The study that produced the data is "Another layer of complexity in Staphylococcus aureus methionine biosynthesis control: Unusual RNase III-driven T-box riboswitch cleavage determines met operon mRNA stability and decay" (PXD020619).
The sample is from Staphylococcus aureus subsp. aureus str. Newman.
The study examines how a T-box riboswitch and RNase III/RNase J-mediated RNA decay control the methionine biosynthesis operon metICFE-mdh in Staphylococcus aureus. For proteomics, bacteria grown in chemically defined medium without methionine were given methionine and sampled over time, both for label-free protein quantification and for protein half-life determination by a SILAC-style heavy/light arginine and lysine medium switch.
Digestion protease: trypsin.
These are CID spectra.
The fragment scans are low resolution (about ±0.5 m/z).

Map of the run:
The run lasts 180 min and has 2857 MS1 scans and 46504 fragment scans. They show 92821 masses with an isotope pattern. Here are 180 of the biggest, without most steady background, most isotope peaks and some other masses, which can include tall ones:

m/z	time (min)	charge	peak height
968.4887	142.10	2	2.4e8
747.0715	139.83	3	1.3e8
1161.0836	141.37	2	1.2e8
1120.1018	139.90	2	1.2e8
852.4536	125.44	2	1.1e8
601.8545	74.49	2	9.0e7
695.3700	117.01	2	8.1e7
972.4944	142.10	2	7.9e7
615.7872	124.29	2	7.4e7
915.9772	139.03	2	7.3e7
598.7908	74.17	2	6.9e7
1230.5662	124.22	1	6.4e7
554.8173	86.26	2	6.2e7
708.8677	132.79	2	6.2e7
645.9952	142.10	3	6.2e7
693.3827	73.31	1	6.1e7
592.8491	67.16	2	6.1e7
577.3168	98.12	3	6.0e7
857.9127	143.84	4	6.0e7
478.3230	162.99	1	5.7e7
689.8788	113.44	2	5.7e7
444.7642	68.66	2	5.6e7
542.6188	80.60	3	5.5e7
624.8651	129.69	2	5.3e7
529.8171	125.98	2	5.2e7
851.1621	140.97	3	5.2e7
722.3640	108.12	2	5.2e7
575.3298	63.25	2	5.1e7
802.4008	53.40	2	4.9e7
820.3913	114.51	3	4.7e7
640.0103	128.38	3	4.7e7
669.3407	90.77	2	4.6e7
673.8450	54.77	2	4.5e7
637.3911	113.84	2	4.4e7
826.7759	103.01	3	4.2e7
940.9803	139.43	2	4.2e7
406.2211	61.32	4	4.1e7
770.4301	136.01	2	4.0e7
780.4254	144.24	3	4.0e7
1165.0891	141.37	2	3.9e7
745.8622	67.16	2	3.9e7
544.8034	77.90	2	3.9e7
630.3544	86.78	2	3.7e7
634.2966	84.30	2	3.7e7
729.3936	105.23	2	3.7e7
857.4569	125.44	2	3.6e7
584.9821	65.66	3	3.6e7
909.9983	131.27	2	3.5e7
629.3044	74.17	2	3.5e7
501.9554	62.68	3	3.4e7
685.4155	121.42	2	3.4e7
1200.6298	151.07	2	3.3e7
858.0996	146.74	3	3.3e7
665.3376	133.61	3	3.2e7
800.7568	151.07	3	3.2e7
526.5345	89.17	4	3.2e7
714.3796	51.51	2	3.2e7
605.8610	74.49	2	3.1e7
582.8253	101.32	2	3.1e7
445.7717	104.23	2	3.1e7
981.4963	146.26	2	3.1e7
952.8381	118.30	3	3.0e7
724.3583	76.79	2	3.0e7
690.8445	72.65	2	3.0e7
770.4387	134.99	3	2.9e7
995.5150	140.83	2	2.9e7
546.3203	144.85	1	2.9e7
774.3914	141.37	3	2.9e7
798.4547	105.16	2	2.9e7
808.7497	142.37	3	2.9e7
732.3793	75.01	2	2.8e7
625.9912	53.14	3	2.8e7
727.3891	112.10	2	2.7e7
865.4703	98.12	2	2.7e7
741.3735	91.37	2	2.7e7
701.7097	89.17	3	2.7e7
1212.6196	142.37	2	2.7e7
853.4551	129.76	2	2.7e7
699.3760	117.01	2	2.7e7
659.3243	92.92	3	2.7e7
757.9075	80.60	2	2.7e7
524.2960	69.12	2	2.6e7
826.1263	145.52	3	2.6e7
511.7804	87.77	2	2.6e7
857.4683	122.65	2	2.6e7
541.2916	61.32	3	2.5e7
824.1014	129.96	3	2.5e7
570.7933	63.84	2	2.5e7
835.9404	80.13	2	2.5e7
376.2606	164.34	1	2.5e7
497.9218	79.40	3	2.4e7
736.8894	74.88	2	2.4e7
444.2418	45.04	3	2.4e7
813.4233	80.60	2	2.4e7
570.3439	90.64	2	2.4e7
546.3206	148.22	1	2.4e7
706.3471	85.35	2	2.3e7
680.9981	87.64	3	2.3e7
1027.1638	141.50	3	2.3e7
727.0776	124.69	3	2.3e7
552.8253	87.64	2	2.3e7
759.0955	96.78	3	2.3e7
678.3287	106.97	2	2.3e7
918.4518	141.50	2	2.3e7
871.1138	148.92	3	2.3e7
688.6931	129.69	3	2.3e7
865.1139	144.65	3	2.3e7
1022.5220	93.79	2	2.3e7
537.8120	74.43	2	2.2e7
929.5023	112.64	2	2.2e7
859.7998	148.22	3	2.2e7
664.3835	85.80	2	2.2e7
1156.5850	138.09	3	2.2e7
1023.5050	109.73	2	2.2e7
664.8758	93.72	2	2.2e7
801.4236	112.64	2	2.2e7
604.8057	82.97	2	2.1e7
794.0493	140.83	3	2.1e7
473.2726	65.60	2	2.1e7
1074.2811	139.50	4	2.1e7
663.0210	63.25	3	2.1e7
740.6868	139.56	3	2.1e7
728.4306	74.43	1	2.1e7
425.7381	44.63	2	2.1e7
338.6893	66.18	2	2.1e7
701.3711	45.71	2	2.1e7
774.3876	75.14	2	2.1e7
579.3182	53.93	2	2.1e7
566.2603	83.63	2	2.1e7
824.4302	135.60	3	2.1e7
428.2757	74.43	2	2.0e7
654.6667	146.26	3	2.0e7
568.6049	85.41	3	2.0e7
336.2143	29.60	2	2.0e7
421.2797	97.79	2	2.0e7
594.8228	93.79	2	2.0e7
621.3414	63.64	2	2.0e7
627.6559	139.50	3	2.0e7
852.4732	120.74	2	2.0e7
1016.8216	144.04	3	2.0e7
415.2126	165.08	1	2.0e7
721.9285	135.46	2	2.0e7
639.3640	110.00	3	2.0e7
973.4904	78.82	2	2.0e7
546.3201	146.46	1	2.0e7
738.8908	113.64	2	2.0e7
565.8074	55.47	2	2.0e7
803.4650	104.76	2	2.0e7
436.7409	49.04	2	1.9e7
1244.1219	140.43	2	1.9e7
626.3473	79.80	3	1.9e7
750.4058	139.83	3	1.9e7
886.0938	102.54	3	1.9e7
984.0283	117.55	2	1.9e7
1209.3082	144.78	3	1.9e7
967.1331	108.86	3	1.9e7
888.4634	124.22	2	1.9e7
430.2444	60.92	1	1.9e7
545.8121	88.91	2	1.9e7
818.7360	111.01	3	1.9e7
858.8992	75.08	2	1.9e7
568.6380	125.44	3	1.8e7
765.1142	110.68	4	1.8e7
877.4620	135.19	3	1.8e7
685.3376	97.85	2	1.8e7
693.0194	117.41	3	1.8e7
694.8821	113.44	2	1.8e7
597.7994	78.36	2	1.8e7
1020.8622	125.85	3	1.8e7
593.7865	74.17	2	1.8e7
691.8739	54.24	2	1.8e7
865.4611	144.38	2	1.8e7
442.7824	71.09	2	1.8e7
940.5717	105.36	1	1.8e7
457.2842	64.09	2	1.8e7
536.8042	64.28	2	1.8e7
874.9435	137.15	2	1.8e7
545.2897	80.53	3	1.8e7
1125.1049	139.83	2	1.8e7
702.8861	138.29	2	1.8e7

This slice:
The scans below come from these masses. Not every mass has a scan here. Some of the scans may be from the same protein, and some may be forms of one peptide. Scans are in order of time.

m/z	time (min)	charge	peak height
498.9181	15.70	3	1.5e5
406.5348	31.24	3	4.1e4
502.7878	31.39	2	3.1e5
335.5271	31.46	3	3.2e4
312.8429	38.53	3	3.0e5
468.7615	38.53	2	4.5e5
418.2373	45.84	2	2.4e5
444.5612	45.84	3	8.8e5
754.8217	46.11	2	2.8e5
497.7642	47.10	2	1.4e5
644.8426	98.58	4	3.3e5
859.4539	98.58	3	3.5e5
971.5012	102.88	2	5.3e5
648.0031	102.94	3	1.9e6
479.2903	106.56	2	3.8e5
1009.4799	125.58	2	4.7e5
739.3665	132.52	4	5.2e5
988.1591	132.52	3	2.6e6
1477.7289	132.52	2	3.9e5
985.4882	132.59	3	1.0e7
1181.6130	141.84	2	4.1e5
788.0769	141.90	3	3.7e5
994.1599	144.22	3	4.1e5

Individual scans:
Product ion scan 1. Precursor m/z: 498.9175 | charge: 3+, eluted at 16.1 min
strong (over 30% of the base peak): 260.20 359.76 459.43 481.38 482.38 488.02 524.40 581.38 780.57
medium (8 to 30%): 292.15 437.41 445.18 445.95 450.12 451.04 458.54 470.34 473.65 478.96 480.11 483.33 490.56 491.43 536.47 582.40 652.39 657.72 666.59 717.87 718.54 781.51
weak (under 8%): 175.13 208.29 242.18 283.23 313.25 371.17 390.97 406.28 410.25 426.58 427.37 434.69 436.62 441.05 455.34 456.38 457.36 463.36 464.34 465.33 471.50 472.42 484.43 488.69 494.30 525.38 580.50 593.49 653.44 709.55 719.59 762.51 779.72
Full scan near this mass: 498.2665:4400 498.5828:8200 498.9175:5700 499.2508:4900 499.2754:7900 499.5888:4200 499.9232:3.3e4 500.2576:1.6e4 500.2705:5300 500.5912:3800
Peaks accounted for: nothing assigned
Top hit: not identified

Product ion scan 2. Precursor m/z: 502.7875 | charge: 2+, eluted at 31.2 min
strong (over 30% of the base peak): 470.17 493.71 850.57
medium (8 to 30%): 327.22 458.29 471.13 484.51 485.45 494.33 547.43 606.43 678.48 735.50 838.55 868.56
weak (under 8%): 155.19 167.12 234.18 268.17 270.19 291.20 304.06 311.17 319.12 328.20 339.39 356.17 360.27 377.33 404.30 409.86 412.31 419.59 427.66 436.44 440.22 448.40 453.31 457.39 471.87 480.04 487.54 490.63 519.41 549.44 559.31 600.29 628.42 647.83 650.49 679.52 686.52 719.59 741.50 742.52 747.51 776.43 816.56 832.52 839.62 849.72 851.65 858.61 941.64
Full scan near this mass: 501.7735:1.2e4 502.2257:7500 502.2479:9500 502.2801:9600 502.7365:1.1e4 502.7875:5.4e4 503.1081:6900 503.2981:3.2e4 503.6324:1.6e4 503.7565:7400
Peaks accounted for: 155.19 is y1 | 270.19 is y2 | 327.22 is y3 | 458.29 is y4 | 628.42 is y6 | 741.50 is y7 | 838.55 is y8 | 377.33 is b3 | 448.40 is b4 | 547.43 is b5 | 678.48 is b6 | 735.50 is b7 | 850.57 is b8 | 440.22 is y4-H2O | 360.27 is b3-NH3 | 832.52 is b8-H2O | 519.41 is a5 | 650.49 is a6 | 493.71 is precursor-H2O++ | 679.52 is b6 M+1 | 839.62 is y8 M+1 | 851.65 is b8 M+1
Top hit: R[Label:13C(6)15N(4)]PLAVMGDK[Label:13C(6)15N(2)]
Certainty: almost certain, 99%

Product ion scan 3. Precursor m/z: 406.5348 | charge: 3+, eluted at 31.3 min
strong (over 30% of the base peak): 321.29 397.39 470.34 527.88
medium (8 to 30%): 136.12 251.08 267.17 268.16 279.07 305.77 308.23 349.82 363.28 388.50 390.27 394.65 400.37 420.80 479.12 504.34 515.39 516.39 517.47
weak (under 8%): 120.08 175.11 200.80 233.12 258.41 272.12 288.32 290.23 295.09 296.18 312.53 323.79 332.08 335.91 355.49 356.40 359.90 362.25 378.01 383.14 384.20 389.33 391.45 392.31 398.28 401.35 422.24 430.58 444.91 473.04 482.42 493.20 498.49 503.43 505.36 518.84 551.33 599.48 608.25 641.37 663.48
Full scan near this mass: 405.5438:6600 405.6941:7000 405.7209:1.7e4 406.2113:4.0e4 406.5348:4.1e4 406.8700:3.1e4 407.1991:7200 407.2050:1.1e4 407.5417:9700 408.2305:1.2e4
Peaks accounted for: 175.11 is y1 | 288.32 is y2 | 482.42 is y4 | 305.77 is y5++ | 363.28 is y6++ | 420.80 is y7++ | 470.34 is y8++ | 527.88 is y9++ | 279.07 is b2 | 493.20 is b4 | 608.25 is b5 | 397.39 is b7++ | 251.08 is a2 | 136.12 is imm. Y
Top hit: YDVDDKGHIR
Certainty: almost certain, 99%

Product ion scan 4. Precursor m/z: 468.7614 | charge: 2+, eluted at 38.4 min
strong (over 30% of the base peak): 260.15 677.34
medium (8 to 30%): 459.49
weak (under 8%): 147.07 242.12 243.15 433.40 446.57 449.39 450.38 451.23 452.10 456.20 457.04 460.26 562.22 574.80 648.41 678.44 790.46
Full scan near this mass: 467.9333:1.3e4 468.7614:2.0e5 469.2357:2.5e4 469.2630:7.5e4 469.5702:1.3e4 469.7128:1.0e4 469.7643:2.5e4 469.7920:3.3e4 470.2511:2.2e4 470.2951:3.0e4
Peaks accounted for: 147.07 is y1 | 260.15 is y2 | 677.34 is b5 | 790.46 is b6 | 242.12 is y2-H2O | 459.49 is precursor-H2O++ | 678.44 is b5 M+1
Top hit: YRELDLK
Certainty: highly likely, 90%

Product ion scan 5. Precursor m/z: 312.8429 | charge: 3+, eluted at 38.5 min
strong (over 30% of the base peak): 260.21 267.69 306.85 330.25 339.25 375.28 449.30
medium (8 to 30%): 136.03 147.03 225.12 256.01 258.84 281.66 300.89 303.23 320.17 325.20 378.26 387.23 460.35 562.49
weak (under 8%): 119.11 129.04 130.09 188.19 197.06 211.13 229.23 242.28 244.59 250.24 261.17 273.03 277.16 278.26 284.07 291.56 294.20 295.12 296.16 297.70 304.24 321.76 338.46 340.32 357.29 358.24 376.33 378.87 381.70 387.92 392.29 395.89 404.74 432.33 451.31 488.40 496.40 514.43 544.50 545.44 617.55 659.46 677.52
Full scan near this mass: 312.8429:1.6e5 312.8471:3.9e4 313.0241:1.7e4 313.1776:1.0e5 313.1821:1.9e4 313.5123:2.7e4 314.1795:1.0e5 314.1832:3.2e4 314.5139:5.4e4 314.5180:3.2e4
Peaks accounted for: 147.03 is y1 | 260.21 is y2 | 375.28 is y3 | 488.40 is y4 | 258.84 is y6+++ | 320.17 is b2 | 449.30 is b3 | 225.12 is b3++ | 281.66 is b4++ | 339.25 is b5++ | 395.89 is b6++ | 358.24 is y3-NH3 | 378.26 is y6-H2O++ | 303.23 is b2-NH3 | 330.25 is b5-H2O++ | 306.85 is precursor-H2O+++ | 136.03 is imm. Y | 376.33 is y3 M+1
Top hit: YRELDLK
Certainty: highly likely, 95%

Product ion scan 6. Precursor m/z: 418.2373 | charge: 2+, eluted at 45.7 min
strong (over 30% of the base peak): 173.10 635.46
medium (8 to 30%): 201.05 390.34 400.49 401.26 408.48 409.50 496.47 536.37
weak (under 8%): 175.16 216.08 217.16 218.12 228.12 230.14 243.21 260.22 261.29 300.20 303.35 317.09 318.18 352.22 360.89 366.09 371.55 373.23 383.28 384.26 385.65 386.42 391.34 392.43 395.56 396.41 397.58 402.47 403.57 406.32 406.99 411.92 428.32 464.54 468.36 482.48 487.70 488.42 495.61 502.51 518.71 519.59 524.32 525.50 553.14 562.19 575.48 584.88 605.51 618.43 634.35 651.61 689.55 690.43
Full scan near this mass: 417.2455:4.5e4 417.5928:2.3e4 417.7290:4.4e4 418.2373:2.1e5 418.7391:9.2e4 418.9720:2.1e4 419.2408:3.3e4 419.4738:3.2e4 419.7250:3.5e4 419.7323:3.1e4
Peaks accounted for: 408.48 is y3 | 536.37 is y4 | 635.46 is y5 | 201.05 is b2 | 300.20 is b3 | 428.32 is b4 | 575.48 is b5 | 689.55 is b6 | 390.34 is y3-H2O | 173.10 is a2 | 409.50 is precursor-H2O++
Top hit: SIVQFNK
Certainty: almost certain, 99%

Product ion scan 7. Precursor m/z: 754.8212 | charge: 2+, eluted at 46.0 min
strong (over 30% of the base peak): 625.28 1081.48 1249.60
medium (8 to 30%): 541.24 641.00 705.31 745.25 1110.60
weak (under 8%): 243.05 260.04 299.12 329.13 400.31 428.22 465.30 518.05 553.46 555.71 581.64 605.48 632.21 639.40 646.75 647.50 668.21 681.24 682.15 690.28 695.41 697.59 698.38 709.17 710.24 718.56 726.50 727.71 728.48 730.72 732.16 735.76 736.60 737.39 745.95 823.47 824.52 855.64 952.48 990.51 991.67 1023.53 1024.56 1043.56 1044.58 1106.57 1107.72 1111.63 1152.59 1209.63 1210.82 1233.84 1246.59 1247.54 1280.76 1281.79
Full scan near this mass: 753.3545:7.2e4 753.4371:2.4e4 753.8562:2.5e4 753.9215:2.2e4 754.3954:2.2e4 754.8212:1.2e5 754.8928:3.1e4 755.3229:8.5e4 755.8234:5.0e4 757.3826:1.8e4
Peaks accounted for: 1081.48 is y9 | 541.24 is y9++ | 1249.60 is y11 | 625.28 is y11++ | 705.31 is y12++ | 260.04 is b2 | 428.22 is b4 | 243.05 is b2-NH3 | 400.31 is a4 | 745.95 is precursor-H2O++
Top hit: VC[Carbamidomethyl]PAPC[Carbamidomethyl]ESAC[Carbamidomethyl]VMK
Certainty: almost certain, 99%

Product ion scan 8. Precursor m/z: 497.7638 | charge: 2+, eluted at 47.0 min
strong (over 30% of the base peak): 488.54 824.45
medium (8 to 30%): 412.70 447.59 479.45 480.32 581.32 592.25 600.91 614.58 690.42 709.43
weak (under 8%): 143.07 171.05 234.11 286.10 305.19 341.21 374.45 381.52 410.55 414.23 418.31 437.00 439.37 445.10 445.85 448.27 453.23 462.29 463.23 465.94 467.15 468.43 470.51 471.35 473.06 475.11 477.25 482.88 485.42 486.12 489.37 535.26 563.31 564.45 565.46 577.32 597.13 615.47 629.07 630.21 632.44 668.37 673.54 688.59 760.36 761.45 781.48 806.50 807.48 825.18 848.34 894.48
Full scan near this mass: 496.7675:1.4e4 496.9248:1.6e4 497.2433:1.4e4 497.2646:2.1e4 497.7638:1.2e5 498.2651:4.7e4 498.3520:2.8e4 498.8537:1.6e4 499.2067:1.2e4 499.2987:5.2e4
Peaks accounted for: 234.11 is y2 | 305.19 is y3 | 418.31 is y4 | 581.32 is y5 | 709.43 is y6 | 824.45 is y7 | 412.70 is y7++ | 462.29 is y8++ | 171.05 is b2 | 286.10 is b3 | 414.23 is b4 | 577.32 is b5 | 690.42 is b6 | 761.45 is b7 | 563.31 is y5-H2O | 806.50 is y7-H2O | 807.48 is y7-NH3 | 143.07 is a2 | 488.54 is precursor-H2O++
Top hit: AVDQYLASK
Certainty: almost certain, 99%

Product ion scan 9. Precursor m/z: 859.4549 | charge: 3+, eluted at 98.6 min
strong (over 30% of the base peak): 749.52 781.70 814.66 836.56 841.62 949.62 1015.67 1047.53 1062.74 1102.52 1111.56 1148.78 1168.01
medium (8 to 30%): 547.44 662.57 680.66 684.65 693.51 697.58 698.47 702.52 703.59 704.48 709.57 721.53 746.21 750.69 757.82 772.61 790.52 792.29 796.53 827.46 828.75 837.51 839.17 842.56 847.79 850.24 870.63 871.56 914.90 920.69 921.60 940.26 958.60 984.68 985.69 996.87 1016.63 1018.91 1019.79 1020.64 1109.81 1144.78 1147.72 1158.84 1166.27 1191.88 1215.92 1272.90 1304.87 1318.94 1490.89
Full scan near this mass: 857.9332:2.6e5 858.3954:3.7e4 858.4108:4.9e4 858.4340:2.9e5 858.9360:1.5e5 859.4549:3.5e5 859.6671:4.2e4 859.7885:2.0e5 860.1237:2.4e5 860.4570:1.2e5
Peaks accounted for: 547.44 is y5 | 662.57 is y6 | 749.52 is y7 | 836.56 is y8 | 949.62 is y9 | 1062.74 is y10 | 1191.88 is y11 | 1304.87 is y12 | 781.70 is y14++ | 839.17 is y15++ | 940.26 is y17++ | 996.87 is y18++ | 1047.53 is y19++ | 1111.56 is y20++ | 1168.01 is y21++ | 698.47 is b6 | 1144.78 is b10 | 1272.90 is b11 | 693.51 is b12++ | 814.66 is b14++ | 914.90 is b16++ | 1109.81 is b20++ | 1166.27 is b21++ | 1215.92 is b22++ | 684.65 is b12-H2O++ | 1015.67 is b9 or b18++ | 750.69 is y7 M+1 | 837.51 is y8 M+1
Top hit: NKLQTLSDDEKLELLSSDGMLVK
Certainty: almost certain, 99%

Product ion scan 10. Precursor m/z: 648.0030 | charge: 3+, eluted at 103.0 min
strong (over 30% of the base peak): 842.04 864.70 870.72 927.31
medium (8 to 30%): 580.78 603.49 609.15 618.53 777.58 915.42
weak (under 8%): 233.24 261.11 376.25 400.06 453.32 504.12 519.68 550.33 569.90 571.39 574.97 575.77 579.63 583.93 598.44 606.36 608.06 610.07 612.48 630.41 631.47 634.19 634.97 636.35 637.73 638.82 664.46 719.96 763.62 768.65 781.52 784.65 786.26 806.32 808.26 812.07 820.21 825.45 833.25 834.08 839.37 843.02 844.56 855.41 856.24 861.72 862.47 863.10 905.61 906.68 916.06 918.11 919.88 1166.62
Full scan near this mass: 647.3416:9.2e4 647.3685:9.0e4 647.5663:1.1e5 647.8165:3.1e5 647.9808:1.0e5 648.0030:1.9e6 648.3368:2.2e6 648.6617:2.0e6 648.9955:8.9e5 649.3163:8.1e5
Peaks accounted for: 864.70 is y14++ | 915.42 is y15++ | 777.58 is b13++ | 870.72 is b14++ | 580.78 is b14+++ | 927.31 is b15++ | 618.53 is b15+++ | 918.11 is b15-H2O++
Top hit: ITLGFKEDQYKETWLA
Certainty: almost certain, 99%

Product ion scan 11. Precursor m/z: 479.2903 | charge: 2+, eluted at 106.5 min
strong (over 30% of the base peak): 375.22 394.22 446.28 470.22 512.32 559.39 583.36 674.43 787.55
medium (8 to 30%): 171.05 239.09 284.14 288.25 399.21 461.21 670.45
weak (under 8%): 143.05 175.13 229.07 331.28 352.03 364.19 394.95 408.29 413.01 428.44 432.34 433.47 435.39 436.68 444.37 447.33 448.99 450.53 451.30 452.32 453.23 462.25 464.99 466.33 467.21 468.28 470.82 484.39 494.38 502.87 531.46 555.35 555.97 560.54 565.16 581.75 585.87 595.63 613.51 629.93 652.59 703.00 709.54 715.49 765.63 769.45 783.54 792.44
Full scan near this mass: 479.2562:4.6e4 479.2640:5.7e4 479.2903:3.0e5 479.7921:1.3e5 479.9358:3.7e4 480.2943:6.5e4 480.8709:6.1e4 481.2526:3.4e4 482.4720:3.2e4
Peaks accounted for: 175.13 is y1 | 288.25 is y2 | 375.22 is y3 | 446.28 is y4 | 559.39 is y5 | 674.43 is y6 | 787.55 is y7 | 394.22 is y7++ | 171.05 is b2 | 284.14 is b3 | 399.21 is b4 | 512.32 is b5 | 583.36 is b6 | 670.45 is b7 | 783.54 is b8 | 769.45 is y7-H2O | 494.38 is b5-H2O | 143.05 is a2 | 555.35 is a6 | 470.22 is precursor-H2O++ | 447.33 is y4 M+1 | 560.54 is y5 M+1
Top hit: GLLDIASIR
Certainty: almost certain, 99%

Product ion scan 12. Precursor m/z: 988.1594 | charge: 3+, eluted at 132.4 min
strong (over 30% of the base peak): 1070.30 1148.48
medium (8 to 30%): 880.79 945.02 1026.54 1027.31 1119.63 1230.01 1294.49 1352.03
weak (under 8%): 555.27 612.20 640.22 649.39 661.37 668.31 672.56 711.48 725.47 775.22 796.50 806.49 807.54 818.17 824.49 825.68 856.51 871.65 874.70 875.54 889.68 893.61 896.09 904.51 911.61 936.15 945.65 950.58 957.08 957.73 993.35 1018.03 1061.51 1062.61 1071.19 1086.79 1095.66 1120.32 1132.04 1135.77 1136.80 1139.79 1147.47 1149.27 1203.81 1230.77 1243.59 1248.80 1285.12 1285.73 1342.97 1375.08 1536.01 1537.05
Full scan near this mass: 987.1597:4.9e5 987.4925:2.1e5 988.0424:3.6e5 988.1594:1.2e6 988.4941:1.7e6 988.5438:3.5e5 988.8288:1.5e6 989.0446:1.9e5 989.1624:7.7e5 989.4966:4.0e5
Peaks accounted for: 856.51 is y7 | 880.79 is y15++ | 945.02 is y16++ | 1026.54 is y17++ | 1070.30 is y18++ | 1119.63 is y19++ | 1148.48 is y20++ | 1230.01 is y21++ | 1294.49 is y22++ | 1352.03 is y23++ | 668.31 is b5 | 824.49 is b7 | 936.15 is y16-H2O++ | 806.49 is b7-H2O | 825.68 is b7 M+1
Top hit: FLDEYGVSYEPIDIVQHTPTINEFK[Label:13C(6)15N(2)]
Certainty: almost certain, 99%

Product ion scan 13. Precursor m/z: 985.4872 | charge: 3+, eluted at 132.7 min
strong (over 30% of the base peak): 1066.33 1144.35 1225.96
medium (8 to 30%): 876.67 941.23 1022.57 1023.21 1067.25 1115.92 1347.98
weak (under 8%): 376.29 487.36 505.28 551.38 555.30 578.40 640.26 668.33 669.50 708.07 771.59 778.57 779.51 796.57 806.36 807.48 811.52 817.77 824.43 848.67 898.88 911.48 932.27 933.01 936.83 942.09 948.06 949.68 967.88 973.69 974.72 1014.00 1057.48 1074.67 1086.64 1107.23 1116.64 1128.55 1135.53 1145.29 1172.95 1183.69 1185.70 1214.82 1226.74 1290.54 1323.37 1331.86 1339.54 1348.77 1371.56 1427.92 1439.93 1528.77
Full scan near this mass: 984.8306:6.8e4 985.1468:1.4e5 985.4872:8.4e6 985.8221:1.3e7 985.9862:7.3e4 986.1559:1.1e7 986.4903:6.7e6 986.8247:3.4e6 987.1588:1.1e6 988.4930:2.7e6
Relative to scan 12, the neutral mass is about 8.02 Da lighter. Recurring here: scan 12's b5 and b7. Moved by the same mass, divided by the ion's charge: scan 12's y7 to 848.67, y15++ to 876.67, y16++ to 941.23, y17++ to 1022.57, y18++ to 1066.33.
Peaks accounted for: 848.67 is y7 | 771.59 is y13++ | 876.67 is y15++ | 941.23 is y16++ | 1022.57 is y17++ | 1066.33 is y18++ | 1115.92 is y19++ | 1144.35 is y20++ | 1225.96 is y21++ | 1290.54 is y22++ | 1347.98 is y23++ | 668.33 is b5 | 824.43 is b7 | 1074.67 is b9 | 669.50 is b5 M+1
Top hit: FLDEYGVSYEPIDIVQHTPTINEFK
Certainty: almost certain, 99%

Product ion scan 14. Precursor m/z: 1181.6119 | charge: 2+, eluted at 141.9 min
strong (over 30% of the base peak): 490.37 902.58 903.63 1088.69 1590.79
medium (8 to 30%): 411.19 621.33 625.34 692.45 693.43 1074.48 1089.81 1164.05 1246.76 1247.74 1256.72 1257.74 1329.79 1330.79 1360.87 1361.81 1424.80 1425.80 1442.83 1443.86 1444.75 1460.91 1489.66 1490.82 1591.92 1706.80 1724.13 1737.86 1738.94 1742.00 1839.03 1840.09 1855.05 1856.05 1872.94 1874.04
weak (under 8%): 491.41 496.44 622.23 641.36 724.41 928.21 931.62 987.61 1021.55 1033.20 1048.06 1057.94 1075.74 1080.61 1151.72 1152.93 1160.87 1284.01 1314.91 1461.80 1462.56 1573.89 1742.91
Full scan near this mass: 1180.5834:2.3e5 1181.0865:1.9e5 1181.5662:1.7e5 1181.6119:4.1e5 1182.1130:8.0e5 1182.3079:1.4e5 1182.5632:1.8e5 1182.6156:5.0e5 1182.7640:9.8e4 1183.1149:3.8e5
Peaks accounted for: 490.37 is y4 | 621.33 is y5 | 692.45 is y6 | 902.58 is y8 | 1088.69 is y9 | 1246.76 is y11 | 1360.87 is y12 | 1590.79 is y14 | 1737.86 is y15 | 1839.03 is y16 | 411.19 is b4 | 625.34 is b6 | 1460.91 is b13 | 1742.00 is b16 | 1872.94 is b17 | 1573.89 is y14-NH3 | 1256.72 is b12-H2O | 1442.83 is b13-H2O | 1855.05 is b17-H2O | 496.44 is a5 | 491.41 is y4 M+1 | 622.23 is y5 M+1 | 903.63 is y8 M+1 | 1089.81 is y9 M+1 | 1247.74 is y11 M+1 | 1257.74 is b12-H2O M+1 | 1361.81 is y12 M+1 | 1443.86 is b13-H2O M+1 | 1461.80 is b13 M+1 | 1591.92 is y14 M+1 | 1738.94 is y15 M+1 | 1742.91 is b16 M+1 | 1840.09 is y16 M+1 | 1856.05 is b17-H2O M+1 | 1874.04 is b17 M+1
Top hit: LPEAITFTENASWPLAMPVFK
Certainty: almost certain, 99%

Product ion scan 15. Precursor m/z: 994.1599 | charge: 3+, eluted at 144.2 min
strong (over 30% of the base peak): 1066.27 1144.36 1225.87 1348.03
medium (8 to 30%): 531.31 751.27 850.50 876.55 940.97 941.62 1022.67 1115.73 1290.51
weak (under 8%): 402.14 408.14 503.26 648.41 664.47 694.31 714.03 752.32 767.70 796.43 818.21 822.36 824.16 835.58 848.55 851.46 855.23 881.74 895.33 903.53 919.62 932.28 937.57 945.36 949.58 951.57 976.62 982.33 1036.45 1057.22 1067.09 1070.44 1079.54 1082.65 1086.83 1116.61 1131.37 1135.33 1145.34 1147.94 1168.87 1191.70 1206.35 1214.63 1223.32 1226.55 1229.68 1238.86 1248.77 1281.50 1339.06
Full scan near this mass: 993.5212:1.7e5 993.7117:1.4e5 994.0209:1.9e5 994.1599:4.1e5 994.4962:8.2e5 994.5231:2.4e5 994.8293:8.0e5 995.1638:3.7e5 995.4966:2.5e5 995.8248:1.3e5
Against scan 13, this peptide measures about 26.02 Da heavier. Shared peaks include scan 13's y15++, y16++, y17++, y18++, y20++, y21++, y22++ and y23++. Moved by the same mass: that scan's b5 to 694.31, b7 to 850.50.
Peaks accounted for: 848.55 is y7 | 949.58 is y8 | 1214.63 is y10 | 714.03 is y12++ | 876.55 is y15++ | 940.97 is y16++ | 1022.67 is y17++ | 1066.27 is y18++ | 1144.36 is y20++ | 1225.87 is y21++ | 1290.51 is y22++ | 1348.03 is y23++ | 402.14 is b3 | 531.31 is b4 | 694.31 is b5 | 850.50 is b7 | 937.57 is b8 | 1229.68 is b10 | 751.27 is b6 or y6 | 1115.73 is y19++ or b19++ | 851.46 is b7 M+1
Top hit: [Delta:H(2)C(2)]-FLDEYGVSYEPIDIVQHTPTINEFK
Certainty: highly likely, 90%

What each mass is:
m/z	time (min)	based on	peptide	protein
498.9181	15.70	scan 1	no label	-
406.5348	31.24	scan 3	YDVDDKGHIR	gltD
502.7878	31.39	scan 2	R[Label:13C(6)15N(4)]PLAVMGDK[Label:13C(6)15N(2)]	Uncharacterized protein (A0A0H3KF92)
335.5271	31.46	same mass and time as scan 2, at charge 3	R[Label:13C(6)15N(4)]PLAVMGDK[Label:13C(6)15N(2)]	Uncharacterized protein (A0A0H3KF92)
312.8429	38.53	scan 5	YRELDLK	Uncharacterized protein (A0A0H3KF92)
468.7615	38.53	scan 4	YRELDLK	Uncharacterized protein (A0A0H3KF92)
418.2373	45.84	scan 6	SIVQFNK	gltD
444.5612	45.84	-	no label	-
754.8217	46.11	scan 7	VC[Carbamidomethyl]PAPC[Carbamidomethyl]ESAC[Carbamidomethyl]VMK	gltD
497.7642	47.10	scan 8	AVDQYLASK	gltD
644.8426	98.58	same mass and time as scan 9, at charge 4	NKLQTLSDDEKLELLSSDGMLVK	Uncharacterized protein (A0A0H3KF92)
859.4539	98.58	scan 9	NKLQTLSDDEKLELLSSDGMLVK	Uncharacterized protein (A0A0H3KF92)
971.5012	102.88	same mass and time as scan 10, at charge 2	ITLGFKEDQYKETWLA	Uncharacterized protein (A0A0H3KF92)
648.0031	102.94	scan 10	ITLGFKEDQYKETWLA	Uncharacterized protein (A0A0H3KF92)
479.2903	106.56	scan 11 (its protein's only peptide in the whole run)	GLLDIASIR	Uncharacterized protein (A0A0H3K8G8) (rests on one peptide)
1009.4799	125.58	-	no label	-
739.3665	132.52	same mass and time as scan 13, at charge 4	FLDEYGVSYEPIDIVQHTPTINEFK	Uncharacterized protein (A0A0H3KF92)
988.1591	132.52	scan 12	FLDEYGVSYEPIDIVQHTPTINEFK[Label:13C(6)15N(2)]	Uncharacterized protein (A0A0H3KF92)
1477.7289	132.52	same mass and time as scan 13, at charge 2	FLDEYGVSYEPIDIVQHTPTINEFK	Uncharacterized protein (A0A0H3KF92)
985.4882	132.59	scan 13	FLDEYGVSYEPIDIVQHTPTINEFK	Uncharacterized protein (A0A0H3KF92)
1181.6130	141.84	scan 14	LPEAITFTENASWPLAMPVFK	gltD
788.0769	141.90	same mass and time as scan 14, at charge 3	LPEAITFTENASWPLAMPVFK	gltD
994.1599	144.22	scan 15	[Delta:H(2)C(2)]-FLDEYGVSYEPIDIVQHTPTINEFK	Uncharacterized protein (A0A0H3KF92)

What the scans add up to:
- Scans 2, 4, 5, 9, 10, 12, 13 and 15: 5 peptides of Uncharacterized protein (NWMN_0775, A0A0H3KF92). These scans cover residues 19-43 and 64-118 of its 118 residues.
- Scans 3, 6, 7, 8 and 14: 5 peptides of Glutamate synthase, small subunit (gltD, A0A0H3K6D0). These scans cover residues 105-117, 316-322, 326-346, 372-381 and 476-484 of its 487 residues.